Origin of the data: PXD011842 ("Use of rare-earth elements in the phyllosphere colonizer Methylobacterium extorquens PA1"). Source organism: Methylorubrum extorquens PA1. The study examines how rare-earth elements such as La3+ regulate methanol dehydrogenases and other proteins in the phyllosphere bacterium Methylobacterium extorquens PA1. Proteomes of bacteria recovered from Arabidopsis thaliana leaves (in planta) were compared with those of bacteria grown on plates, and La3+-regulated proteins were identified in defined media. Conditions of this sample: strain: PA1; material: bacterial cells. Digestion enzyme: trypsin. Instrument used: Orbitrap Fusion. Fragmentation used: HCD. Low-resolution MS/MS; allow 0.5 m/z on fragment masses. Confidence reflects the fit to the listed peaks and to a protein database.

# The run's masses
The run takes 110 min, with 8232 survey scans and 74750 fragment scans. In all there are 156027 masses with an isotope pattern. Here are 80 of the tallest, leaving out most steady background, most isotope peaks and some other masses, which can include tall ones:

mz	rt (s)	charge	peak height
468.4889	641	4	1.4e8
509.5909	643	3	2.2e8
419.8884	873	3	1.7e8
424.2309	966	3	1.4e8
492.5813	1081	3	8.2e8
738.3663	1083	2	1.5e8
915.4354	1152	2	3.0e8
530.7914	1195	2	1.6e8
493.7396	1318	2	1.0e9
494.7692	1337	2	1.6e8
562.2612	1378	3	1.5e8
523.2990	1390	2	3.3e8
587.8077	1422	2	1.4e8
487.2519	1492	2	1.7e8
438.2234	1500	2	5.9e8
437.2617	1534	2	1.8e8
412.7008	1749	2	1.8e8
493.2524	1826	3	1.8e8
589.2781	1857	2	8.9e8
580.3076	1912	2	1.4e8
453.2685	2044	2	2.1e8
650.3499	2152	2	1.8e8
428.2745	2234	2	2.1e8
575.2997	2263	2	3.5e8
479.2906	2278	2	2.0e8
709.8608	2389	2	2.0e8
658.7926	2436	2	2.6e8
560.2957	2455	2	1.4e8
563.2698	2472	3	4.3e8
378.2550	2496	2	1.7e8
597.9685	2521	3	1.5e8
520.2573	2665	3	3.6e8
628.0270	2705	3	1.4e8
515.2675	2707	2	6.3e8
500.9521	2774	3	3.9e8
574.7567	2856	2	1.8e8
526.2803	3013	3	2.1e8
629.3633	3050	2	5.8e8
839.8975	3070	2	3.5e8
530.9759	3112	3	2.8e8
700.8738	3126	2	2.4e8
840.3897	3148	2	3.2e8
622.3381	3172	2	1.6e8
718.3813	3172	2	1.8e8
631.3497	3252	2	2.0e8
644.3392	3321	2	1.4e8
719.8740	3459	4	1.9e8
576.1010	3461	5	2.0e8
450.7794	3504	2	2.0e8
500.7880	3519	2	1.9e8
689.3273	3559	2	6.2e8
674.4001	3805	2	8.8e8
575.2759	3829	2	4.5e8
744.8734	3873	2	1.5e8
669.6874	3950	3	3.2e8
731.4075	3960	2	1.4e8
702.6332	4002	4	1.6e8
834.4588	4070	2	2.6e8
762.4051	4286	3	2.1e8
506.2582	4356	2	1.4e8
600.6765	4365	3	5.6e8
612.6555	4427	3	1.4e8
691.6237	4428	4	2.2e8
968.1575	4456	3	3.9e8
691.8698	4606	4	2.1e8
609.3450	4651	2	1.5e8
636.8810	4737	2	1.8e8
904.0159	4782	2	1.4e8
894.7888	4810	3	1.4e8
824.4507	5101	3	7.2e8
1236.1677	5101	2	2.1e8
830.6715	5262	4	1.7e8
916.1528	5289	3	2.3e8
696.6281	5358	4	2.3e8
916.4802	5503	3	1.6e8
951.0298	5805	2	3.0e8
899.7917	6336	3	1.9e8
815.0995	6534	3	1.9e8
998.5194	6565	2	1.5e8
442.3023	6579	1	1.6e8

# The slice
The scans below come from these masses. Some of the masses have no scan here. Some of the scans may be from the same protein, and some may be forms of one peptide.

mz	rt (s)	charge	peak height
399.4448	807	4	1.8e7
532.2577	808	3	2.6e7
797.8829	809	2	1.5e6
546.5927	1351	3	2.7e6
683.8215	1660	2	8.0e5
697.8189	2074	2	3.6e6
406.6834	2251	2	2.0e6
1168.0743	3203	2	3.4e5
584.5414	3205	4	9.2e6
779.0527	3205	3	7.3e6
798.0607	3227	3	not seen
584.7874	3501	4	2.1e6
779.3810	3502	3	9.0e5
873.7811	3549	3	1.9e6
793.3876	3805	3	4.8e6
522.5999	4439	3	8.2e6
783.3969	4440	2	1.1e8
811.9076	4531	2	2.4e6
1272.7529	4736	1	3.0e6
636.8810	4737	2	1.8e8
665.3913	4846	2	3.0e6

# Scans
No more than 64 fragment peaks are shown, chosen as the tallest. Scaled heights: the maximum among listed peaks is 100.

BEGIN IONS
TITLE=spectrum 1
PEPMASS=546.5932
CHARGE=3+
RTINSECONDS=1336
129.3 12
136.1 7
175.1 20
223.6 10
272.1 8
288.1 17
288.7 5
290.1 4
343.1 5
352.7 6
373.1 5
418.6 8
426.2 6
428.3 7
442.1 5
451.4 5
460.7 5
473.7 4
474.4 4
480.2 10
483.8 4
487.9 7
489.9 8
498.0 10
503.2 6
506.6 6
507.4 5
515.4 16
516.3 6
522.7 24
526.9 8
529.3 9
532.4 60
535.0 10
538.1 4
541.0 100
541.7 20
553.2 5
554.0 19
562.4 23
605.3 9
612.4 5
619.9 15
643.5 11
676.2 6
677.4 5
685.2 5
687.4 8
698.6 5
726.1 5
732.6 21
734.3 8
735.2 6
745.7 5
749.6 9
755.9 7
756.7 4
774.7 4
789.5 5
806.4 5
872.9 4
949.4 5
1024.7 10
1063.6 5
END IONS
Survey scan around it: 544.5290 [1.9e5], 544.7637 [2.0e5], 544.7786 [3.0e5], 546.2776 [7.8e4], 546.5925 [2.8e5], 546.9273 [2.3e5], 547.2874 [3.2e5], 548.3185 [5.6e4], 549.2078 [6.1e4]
Annotated peaks: p-H2O+++ at 541.0; b8++ at 532.4; y8++ at 562.4; b11++ at 732.6; y1 at 175.1; y4++ at 288.1; b4 at 515.4; y9++ at 619.9; b5 at 643.5; y3++ at 223.6; y5-NH3 at 687.4; y3-H2O at 428.3; imm(Y) at 136.1; b4 isotope at 516.3; b6 at 806.4; b8 at 1063.6; y2 at 290.1
Top candidate: (+43.01)-SRIDQYQEERDR - 65% / anything else - 35%
Source protein: Cyclic nucleotide-binding domain-containing protein (eshA, A0A1P8QJB3, Methylorubrum extorquens), if the peptide is right

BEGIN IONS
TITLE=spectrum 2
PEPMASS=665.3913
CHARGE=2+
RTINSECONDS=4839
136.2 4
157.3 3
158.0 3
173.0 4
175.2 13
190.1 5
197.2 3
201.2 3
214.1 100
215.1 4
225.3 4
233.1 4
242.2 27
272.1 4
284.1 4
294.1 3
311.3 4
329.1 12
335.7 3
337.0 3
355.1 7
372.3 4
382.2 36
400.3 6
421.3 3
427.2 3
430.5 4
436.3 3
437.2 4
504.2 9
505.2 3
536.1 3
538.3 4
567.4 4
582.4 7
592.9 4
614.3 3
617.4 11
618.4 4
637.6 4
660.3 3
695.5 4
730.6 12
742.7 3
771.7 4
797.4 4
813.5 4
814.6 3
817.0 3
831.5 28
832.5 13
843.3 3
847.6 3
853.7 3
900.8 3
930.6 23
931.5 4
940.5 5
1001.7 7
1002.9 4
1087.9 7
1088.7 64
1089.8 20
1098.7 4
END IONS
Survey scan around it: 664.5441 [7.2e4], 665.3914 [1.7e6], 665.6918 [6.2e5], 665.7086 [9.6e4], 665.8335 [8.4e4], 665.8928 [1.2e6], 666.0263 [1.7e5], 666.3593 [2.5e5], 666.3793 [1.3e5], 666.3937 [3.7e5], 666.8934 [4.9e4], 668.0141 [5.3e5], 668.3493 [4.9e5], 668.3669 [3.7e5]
Annotated peaks: a2 at 214.1; y10 at 1088.7; b4-H2O at 382.2; y7 at 831.5; b2 at 242.2; y8 at 930.6; y10 isotope at 1089.8; y1 at 175.2; y7 isotope at 832.5; b3 at 329.1; y6 at 730.6; y5 at 617.4; y4 at 504.2; b6-H2O at 582.4; y9 at 1001.7; b4 at 400.3; a4 at 372.3; b3-H2O at 311.3; b7-H2O at 695.5; y5 isotope at 618.4; y8 isotope at 931.5; y2-H2O at 272.1; y7-H2O at 813.5; y4 isotope at 505.2
Top candidate: (+57.02)-ALSAVTLLTLDR - 70% / anything else - 30%
Source protein: Cyclic nucleotide-binding domain-containing protein (eshA, A0A1P8QJB3, Methylorubrum extorquens), if the peptide is right

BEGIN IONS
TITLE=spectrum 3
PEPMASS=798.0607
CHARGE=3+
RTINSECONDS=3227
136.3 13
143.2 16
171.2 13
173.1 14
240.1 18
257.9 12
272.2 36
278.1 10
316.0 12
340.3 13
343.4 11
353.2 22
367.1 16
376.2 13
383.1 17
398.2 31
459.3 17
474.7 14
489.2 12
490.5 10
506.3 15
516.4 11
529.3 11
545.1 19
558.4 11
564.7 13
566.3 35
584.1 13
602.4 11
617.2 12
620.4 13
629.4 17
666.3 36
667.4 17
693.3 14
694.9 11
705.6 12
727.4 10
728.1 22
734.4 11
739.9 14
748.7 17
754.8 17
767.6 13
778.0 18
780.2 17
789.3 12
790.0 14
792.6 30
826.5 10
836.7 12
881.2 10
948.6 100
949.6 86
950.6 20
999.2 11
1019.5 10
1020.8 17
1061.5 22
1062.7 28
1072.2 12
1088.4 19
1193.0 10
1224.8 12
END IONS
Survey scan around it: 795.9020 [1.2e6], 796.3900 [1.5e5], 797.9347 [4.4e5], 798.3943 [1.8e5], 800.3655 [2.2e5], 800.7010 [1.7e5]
Annotated peaks: y9 at 949.6; y2 at 272.2; y6 at 666.3; y11+++ at 398.2; y10 at 1062.7; b3 at 353.2; y9 isotope at 950.6; b10 at 1088.4; y3-H2O or y7++ at 383.1; y19++ at 1020.8; y6 isotope at 667.4; b9++ at 516.4; y5 at 529.3
Top candidate: (+57.02)-GHTNSYGEQGIELLAVHAGEPR - 45% / anything else - 55%
Source protein: Cyclic nucleotide-binding domain-containing protein (eshA, A0A1P8QJB3, Methylorubrum extorquens), if the peptide is right

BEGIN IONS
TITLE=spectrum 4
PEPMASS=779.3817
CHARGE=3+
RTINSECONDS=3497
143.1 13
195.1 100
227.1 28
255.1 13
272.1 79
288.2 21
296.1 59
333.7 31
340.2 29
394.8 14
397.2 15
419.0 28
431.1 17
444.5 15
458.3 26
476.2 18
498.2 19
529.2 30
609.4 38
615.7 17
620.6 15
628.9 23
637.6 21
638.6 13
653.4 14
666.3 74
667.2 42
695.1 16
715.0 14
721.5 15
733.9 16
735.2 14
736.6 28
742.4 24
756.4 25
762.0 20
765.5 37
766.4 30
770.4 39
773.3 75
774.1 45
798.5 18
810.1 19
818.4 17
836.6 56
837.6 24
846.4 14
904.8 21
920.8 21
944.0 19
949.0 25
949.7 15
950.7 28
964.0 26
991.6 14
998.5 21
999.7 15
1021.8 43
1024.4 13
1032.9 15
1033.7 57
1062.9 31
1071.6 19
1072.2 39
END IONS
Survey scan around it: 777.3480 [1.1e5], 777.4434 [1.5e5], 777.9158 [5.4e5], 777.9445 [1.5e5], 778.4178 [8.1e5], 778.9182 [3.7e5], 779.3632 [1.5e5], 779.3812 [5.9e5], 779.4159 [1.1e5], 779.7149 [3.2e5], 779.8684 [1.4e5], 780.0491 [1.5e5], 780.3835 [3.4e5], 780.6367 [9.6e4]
Annotated peaks: b2 at 195.1; y2 at 272.1; p-H2O+++ at 773.3; y6 at 666.3; b3 at 296.1; y6 isotope at 667.2; y7 at 765.5; y6++ at 333.7; y5 at 529.2; y14-H2O++ at 736.6; y4 at 458.3; y18++ at 964.0; b12-H2O++ at 628.9; b17++ at 904.8; b5 at 498.2; y15++ at 810.1; y20++ at 1071.6; y8-H2O at 818.4; b20++ at 1032.9; y9 at 949.7
Top candidate: GHTN(+0.98)SYGEQGIELLAVHAGEPR - 45% / GHTNSYGEQ(+0.98)GIELLAVHAGEPR - 45%
The peaks do not settle the modification site.
Source protein: Cyclic nucleotide-binding domain-containing protein (eshA, A0A1P8QJB3, Methylorubrum extorquens)

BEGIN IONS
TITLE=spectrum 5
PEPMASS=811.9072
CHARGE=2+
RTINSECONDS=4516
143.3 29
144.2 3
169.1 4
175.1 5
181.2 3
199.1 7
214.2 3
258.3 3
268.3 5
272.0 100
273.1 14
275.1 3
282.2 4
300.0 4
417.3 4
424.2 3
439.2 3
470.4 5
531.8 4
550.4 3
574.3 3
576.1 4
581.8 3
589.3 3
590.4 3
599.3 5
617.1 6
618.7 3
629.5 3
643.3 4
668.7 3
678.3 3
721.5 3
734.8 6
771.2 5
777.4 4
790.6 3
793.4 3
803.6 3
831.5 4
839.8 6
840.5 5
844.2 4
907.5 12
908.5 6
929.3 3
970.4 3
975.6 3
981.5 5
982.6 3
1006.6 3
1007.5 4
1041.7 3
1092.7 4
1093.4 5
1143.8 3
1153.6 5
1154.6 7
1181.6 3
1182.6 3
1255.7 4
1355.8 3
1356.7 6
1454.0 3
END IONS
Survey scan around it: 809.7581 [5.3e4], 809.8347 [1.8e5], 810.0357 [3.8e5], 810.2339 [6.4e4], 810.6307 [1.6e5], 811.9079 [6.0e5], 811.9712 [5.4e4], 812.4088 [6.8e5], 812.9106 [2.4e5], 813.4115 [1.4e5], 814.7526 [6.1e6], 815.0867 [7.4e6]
Annotated peaks: y2 at 272.0; a1 at 143.3; y7 at 907.5; y7 isotope at 908.5; b2 at 268.3; y9 at 1153.6; b5-H2O at 599.3; b4 at 470.4; y1 at 175.1; b7 at 831.5; y11 at 1355.8; a5 at 589.3; y8 at 1006.6; y5 at 629.5
Top candidate: (+57.02)-LPTTFVDYEIDPR - 70% / anything else - 30%
Source protein: Cyclic nucleotide-binding domain-containing protein (eshA, A0A1P8QJB3, Methylorubrum extorquens), if the peptide is right

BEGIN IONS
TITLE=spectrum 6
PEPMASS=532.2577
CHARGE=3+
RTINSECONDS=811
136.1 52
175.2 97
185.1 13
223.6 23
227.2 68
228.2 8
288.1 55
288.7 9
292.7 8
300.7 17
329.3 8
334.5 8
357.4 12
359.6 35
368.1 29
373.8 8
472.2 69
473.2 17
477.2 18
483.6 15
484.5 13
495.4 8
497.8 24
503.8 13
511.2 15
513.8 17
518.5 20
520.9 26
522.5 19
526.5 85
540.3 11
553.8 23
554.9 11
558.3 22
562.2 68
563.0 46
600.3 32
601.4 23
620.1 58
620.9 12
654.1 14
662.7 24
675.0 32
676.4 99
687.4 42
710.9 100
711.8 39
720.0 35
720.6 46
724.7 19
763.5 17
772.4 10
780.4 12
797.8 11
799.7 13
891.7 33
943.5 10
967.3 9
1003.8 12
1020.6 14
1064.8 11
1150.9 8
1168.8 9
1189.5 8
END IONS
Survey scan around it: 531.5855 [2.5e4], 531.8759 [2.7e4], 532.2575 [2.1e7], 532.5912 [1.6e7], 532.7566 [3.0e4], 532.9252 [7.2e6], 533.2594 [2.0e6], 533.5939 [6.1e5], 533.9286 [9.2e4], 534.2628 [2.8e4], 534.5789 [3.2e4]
Annotated peaks: b11++ at 710.9; y10++ at 676.4; y1 at 175.2; p-H2O+++ at 526.5; b4 at 472.2; y8++ at 562.2; y9++ at 620.1; y4++ at 288.1; imm(Y) at 136.1; b7 at 891.7; b5 at 600.3; y3++ at 223.6; y4-NH3 at 558.3; b4 isotope at 473.2; b5++ at 300.7; b6 at 763.5; b8++ at 511.2; b8 at 1020.6; a3 at 329.3
Top candidate: SRIDQYQEERDR - 99%
Source protein: Cyclic nucleotide-binding domain-containing protein (eshA, A0A1P8QJB3, Methylorubrum extorquens)

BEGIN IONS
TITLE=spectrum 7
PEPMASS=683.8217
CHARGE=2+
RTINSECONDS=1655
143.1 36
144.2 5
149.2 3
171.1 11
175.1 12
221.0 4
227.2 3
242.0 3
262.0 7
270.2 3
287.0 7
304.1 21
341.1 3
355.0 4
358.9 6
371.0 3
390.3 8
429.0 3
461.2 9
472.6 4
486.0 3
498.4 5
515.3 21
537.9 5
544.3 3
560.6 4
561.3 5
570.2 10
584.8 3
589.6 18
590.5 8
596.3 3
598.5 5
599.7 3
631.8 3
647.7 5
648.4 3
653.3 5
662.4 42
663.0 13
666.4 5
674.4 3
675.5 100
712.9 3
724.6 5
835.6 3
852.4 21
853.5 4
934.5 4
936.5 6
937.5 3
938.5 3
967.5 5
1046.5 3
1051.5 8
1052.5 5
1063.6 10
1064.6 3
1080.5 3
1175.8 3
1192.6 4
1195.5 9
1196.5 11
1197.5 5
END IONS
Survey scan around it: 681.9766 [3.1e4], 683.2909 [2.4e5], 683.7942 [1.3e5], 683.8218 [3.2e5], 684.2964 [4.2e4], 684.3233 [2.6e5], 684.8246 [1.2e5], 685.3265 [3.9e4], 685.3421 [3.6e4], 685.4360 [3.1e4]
Annotated peaks: b4 at 515.3; y2 at 304.1; y6 at 852.4; y1 at 175.1; b8 at 1063.6; y7 at 967.5; y4 at 561.3; b7 at 934.5; y6 isotope at 853.5; b9 at 1192.6; y8 at 1080.5; b2-NH3 at 270.2; y4-NH3 at 544.3; b8-NH3 at 1046.5; b8 isotope at 1064.6
Top candidate: (+43.01)-SRIDQYQEER - 80% / anything else - 20%
Source protein: Cyclic nucleotide-binding domain-containing protein (eshA, A0A1P8QJB3, Methylorubrum extorquens), if the peptide is right

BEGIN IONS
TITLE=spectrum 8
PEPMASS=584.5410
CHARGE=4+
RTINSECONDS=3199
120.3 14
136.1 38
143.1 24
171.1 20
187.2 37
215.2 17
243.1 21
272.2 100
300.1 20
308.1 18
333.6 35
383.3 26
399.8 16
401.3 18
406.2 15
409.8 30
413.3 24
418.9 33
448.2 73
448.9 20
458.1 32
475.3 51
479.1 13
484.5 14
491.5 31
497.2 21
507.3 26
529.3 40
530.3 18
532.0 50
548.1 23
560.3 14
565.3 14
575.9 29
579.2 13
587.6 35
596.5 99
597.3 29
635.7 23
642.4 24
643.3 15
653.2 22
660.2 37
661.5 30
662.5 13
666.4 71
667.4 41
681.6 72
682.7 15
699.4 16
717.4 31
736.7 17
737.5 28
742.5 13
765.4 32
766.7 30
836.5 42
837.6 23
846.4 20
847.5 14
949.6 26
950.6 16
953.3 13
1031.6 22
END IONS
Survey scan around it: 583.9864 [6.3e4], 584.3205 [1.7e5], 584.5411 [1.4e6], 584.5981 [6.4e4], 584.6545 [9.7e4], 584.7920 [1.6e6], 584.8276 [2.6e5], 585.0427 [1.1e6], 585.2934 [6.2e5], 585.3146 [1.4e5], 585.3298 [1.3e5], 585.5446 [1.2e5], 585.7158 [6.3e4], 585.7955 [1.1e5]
Annotated peaks: y2 at 272.2; y11++ at 596.5; y13++ at 681.6; y6 at 666.4; y9++ at 475.3; y10++ at 532.0; y8 at 836.5; y6 isotope at 667.4; y5 at 529.3; imm(Y) at 136.1; b6 at 660.2; y8++ at 418.9; y7 at 765.4; b7 at 717.4; y7++ or y3-H2O at 383.3; y9 at 949.6; y8 isotope at 837.6; b10 at 1031.6; b5 at 497.2; b8 at 846.4; y3 at 401.3; y5 isotope at 530.3; y9 isotope at 950.6; b8 isotope at 847.5
Top candidate: GHTNSYGEQGIELLAVHAGEPR - 99%
Source protein: Cyclic nucleotide-binding domain-containing protein (eshA, A0A1P8QJB3, Methylorubrum extorquens)

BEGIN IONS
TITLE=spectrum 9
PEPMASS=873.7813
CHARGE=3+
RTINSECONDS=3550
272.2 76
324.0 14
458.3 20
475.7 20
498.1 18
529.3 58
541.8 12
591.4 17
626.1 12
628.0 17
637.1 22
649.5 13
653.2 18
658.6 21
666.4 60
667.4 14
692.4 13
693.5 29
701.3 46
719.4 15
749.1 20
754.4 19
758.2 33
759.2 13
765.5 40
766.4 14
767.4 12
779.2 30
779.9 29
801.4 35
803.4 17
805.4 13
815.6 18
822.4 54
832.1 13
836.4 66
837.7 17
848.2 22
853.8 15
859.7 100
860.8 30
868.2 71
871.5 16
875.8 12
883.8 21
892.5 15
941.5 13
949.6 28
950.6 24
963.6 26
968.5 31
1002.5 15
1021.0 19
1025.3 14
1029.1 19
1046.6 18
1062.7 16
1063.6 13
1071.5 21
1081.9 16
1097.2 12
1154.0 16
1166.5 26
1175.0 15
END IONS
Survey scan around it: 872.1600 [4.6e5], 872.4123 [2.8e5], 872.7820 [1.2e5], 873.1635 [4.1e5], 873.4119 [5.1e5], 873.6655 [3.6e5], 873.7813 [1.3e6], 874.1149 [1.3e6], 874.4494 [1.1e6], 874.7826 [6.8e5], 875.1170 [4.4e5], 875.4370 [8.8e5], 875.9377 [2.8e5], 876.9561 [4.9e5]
Annotated peaks: none made
Top candidate: no confident match

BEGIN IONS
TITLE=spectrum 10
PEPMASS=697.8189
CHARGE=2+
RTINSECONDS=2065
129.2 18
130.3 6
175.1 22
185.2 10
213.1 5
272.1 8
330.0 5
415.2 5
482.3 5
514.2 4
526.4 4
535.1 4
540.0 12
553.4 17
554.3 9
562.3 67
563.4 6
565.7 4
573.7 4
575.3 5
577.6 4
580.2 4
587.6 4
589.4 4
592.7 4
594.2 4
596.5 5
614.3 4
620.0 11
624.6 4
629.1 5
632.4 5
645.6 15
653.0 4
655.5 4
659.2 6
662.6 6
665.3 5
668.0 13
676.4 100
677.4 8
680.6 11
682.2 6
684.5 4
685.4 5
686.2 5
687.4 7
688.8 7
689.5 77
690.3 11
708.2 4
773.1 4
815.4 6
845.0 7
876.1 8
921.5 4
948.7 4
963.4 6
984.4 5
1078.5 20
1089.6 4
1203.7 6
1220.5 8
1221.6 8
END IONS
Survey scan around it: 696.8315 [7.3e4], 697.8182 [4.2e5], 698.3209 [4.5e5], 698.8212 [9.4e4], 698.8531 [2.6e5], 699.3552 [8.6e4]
Relative to scan 6, the neutral mass is about 200.13 Da lighter. The peaks in common include scan 6's y1, y8++ and y9++. Moved by the same mass: scan 6's b4 to 272.1 (b2 here).
Annotated peaks: y8++ at 562.3; y1 at 175.1; a1 at 129.2; b8++ or y8-H2O++ at 553.4; y9++ at 620.0; b2 at 272.1; y9-NH3 at 1221.6; y5-NH3 at 687.4; p-H2O++ at 688.8; y6-NH3 at 815.4; y4 at 575.3
Top candidate: (+43.01)-IDQYQEERDR - 90%
Source protein: Cyclic nucleotide-binding domain-containing protein (eshA, A0A1P8QJB3, Methylorubrum extorquens)

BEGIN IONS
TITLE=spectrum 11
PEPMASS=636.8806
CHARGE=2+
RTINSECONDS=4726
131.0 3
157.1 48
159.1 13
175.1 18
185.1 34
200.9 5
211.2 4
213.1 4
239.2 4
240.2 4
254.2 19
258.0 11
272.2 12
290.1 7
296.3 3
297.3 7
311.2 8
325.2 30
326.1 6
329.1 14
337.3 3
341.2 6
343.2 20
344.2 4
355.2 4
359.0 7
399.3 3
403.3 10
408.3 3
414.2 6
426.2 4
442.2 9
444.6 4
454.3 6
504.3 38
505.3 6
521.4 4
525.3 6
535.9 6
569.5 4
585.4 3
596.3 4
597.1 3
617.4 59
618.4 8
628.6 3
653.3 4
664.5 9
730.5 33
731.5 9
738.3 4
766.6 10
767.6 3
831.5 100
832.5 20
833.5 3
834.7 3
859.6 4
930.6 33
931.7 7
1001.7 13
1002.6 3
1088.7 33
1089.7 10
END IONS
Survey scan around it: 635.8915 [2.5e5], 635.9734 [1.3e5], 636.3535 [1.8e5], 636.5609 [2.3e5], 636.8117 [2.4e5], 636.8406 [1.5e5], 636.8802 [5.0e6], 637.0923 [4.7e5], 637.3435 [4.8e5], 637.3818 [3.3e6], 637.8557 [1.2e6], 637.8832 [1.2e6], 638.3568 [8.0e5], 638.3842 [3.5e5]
Annotated peaks: y7 at 831.5; y5 at 617.4; a2 or y1-H2O at 157.1; y4 at 504.3; b2 at 185.1; y6 at 730.5; y10 at 1088.7; y8 at 930.6; b4-H2O at 325.2; y7 isotope at 832.5; b4 at 343.2; b3-H2O at 254.2; y1 at 175.1; y9 at 1001.7; b3 at 272.2; y10 isotope at 1089.7; y3 at 403.3; b5 at 442.2; y6 isotope at 731.5; y5 isotope at 618.4; y8 isotope at 931.7; y2 at 290.1; y4 isotope at 505.3; b6-H2O at 525.3; y9 isotope at 1002.6
Top candidate: ALSAVTLLTLDR - 99%
Source protein: Cyclic nucleotide-binding domain-containing protein (eshA, A0A1P8QJB3, Methylorubrum extorquens)

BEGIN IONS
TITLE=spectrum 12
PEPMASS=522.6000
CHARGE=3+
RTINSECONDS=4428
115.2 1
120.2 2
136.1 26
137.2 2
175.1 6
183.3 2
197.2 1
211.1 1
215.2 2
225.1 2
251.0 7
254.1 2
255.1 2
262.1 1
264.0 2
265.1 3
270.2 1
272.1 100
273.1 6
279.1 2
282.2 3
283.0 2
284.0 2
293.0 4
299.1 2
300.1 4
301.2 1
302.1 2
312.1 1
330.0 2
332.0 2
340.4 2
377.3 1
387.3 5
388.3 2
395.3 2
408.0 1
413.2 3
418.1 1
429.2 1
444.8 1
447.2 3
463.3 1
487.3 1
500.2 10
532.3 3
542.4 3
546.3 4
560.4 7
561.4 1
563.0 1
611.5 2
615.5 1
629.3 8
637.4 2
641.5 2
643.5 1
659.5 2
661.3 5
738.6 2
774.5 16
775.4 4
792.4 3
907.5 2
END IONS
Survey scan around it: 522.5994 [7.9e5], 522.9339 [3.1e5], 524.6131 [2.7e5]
Annotated peaks: y2 at 272.1; imm(Y) at 136.1; b7 at 774.5; y4 at 500.2; y5 at 629.3; b5 at 560.4; y1 at 175.1; y3 at 387.3; b7 isotope at 775.4; a5 at 532.3; b5-H2O at 542.4; b4 at 413.2; y6 at 792.4; y2-NH3 at 255.1; y7 at 907.5; b6-H2O at 641.5; y3 isotope at 388.3; b5 isotope at 561.4
Top candidate: LPTTFVDYEIDPR - 99%
Source protein: Cyclic nucleotide-binding domain-containing protein (eshA, A0A1P8QJB3, Methylorubrum extorquens)

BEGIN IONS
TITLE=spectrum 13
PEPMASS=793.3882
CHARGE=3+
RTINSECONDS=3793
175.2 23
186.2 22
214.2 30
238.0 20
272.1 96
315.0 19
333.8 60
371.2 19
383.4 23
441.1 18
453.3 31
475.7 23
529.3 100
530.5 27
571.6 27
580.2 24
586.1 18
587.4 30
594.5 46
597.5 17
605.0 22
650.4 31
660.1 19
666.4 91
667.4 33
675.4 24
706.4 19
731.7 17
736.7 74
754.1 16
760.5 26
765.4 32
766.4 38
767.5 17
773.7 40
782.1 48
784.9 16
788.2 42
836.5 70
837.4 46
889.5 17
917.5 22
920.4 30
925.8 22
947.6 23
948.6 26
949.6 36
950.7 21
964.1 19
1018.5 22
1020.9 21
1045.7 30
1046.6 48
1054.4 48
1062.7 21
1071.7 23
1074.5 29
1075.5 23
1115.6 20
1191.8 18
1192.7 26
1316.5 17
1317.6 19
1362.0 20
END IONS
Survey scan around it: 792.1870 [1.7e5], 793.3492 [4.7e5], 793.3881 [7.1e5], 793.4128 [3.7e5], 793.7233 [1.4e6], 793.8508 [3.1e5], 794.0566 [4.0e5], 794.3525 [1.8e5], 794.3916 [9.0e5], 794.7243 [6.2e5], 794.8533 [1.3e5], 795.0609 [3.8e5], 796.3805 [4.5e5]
Relative to scan 8, this peptide measures about 43.01 Da heavier. Shared peaks include scan 8's y2, y5, y6, y7, y8 and y9. Shifted by that mass: scan 8's b8 to 889.5, b10 to 1074.5.
Annotated peaks: y5 at 529.3; y2 at 272.1; y6 at 666.4; y8 at 836.5; y6++ at 333.8; b20++ at 1054.4; y8 isotope at 837.4; b11++ at 594.5; y9 at 949.6; y6 isotope at 667.4; y7 at 765.4; b4 at 453.3; y17++ at 920.4; b10 at 1074.5; y5 isotope at 530.5; b7 or y21+++ at 760.5; a6 at 675.4; y1 at 175.2; y7++ or y3-H2O at 383.4; b10 isotope at 1075.5; b17++ at 925.8; y19++ at 1020.9; y10 at 1062.7; y9 isotope at 950.7; b2 at 238.0; b13-H2O++ at 706.4; b19+++ at 660.1; y11 at 1191.8; b12 at 1316.5; b8 at 889.5
Top candidate: (+43.01)-GHTNSYGEQGIELLAVHAGEPR - 75% / anything else - 25%
Source protein: Cyclic nucleotide-binding domain-containing protein (eshA, A0A1P8QJB3, Methylorubrum extorquens), if the peptide is right

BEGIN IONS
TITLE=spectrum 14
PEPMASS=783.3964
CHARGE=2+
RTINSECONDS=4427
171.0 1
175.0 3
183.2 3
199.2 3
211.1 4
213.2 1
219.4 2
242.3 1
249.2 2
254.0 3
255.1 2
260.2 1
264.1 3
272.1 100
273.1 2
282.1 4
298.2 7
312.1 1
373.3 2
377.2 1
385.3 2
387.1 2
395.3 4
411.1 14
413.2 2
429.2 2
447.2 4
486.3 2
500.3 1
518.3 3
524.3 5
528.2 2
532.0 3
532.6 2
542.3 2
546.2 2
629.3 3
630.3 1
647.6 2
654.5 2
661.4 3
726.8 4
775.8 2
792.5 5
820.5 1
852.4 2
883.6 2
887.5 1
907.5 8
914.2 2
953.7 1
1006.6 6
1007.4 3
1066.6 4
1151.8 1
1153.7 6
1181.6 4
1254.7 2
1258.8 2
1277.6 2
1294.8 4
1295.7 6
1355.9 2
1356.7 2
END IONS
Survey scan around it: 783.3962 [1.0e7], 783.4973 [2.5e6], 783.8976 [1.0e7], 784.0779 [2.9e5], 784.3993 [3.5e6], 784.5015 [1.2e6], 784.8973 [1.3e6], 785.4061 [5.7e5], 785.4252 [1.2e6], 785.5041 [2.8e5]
Same neutral mass as scan 12, at another charge and at about the same time. Recurring here: that scan's b4, y1, y2, y5, y6 and y7.
Annotated peaks: y2 at 272.1; y7 at 907.5; y8 at 1006.6; y9 at 1153.7; y6 at 792.5; b2 at 211.1; b4-H2O at 395.3; b11 at 1294.8; y12++ at 726.8; b9 at 1066.6; y1 at 175.0; a2 at 183.2; y5 at 629.3; y8 isotope at 1007.4; b4 at 413.2; y5 isotope at 630.3
Top candidate: LPTTFVDYEIDPR - 99%
Source protein: Cyclic nucleotide-binding domain-containing protein (eshA, A0A1P8QJB3, Methylorubrum extorquens)

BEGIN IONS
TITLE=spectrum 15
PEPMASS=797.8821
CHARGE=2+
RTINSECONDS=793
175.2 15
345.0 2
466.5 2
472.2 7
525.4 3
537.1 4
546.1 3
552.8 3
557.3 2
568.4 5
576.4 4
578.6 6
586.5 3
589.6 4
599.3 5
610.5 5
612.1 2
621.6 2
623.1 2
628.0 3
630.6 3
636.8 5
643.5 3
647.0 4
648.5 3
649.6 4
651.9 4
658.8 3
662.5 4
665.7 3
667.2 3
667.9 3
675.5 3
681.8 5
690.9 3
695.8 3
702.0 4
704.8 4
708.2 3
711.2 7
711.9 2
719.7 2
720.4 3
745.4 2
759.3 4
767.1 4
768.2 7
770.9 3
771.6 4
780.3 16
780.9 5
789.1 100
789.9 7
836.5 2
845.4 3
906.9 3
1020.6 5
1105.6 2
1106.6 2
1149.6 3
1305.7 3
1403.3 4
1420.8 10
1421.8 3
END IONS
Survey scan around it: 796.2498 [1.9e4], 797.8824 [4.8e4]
Annotated peaks: p-H2O++ at 789.1; y1 at 175.2; b11 at 1420.8; b8 at 1020.6; b9 at 1149.6; b11 isotope at 1421.8; b10 at 1305.7; y8-H2O at 1105.6; y4-H2O at 557.3
Top candidate: SRIDQYQEERDR - 95%
Source protein: Cyclic nucleotide-binding domain-containing protein (eshA, A0A1P8QJB3, Methylorubrum extorquens)

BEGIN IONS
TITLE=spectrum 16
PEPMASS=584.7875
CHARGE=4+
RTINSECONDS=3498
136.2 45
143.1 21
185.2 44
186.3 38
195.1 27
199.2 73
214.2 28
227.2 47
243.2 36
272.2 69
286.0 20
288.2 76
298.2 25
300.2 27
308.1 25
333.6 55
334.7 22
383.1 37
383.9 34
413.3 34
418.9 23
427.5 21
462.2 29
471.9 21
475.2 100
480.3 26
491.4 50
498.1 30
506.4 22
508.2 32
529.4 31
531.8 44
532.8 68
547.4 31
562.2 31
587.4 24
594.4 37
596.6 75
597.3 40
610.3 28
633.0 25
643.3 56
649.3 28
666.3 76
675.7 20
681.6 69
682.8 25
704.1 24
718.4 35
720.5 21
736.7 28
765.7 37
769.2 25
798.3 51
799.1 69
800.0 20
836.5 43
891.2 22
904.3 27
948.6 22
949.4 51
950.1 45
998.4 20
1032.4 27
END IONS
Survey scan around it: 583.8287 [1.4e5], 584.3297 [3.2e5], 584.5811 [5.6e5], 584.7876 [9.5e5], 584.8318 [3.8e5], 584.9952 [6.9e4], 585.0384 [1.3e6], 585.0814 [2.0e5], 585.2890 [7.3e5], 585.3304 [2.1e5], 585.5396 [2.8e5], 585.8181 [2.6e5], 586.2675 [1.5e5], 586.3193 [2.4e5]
Compared with scan 8, this peptide measures about 0.99 Da heavier. Recurring here: scan 8's y5, y6, y7, y8, y8++, y9, y11++ and y13++.
Annotated peaks: y6 at 666.3; y11++ at 596.6; y2 at 272.2; y13++ at 681.6; y9 at 949.4; imm(Y) at 136.2; y8 at 836.5; y7 at 765.7; b7 at 718.4; y5 at 529.4; b5 at 498.1; y6-NH3 at 649.3; b2 at 195.1; b10 at 1032.4; b17++ at 904.3; b5-H2O at 480.3; y11-H2O++ at 587.4; y8++ at 418.9
Top candidate: GHTN(+0.98)SYGEQGIELLAVHAGEPR - 95%
Source protein: Cyclic nucleotide-binding domain-containing protein (eshA, A0A1P8QJB3, Methylorubrum extorquens)

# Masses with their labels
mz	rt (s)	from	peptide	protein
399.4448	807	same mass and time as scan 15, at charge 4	SRIDQYQEERDR	eshA
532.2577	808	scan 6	SRIDQYQEERDR	eshA
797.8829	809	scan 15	SRIDQYQEERDR	eshA
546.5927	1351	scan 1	(+43.01)-SRIDQYQEERDR (uncertain)	eshA, if the peptide is right
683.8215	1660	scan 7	(+43.01)-SRIDQYQEER (uncertain)	eshA, if the peptide is right
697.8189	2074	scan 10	(+43.01)-IDQYQEERDR	eshA
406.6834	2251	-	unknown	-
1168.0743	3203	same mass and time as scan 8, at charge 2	GHTNSYGEQGIELLAVHAGEPR	eshA
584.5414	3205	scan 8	GHTNSYGEQGIELLAVHAGEPR	eshA
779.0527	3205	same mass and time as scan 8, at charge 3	GHTNSYGEQGIELLAVHAGEPR	eshA
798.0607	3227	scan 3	(+57.02)-GHTNSYGEQGIELLAVHAGEPR (only a guess)	eshA, if the peptide is right
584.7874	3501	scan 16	GHTN(+0.98)SYGEQGIELLAVHAGEPR	eshA
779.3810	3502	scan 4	GHTN(+0.98)SYGEQGIELLAVHAGEPR (site uncertain)	eshA
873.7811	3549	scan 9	unknown	-
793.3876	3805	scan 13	(+43.01)-GHTNSYGEQGIELLAVHAGEPR (uncertain)	eshA, if the peptide is right
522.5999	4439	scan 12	LPTTFVDYEIDPR	eshA
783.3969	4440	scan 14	LPTTFVDYEIDPR	eshA
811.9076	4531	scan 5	(+57.02)-LPTTFVDYEIDPR (uncertain)	eshA, if the peptide is right
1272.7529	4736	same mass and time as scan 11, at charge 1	ALSAVTLLTLDR	eshA
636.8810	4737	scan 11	ALSAVTLLTLDR	eshA
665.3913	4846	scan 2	(+57.02)-ALSAVTLLTLDR (uncertain)	eshA, if the peptide is right

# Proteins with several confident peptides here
- Scans 4, 6, 8, 10, 11, 12, 14, 15 and 16: 5 peptides of Cyclic nucleotide-binding domain-containing protein (eshA, A0A1P8QJB3, Methylorubrum extorquens). These scans cover residues 169-180, 190-201 and 204-238 of its 463 residues. Scans 1, 2, 3, 5, 7 and 13 may belong here too.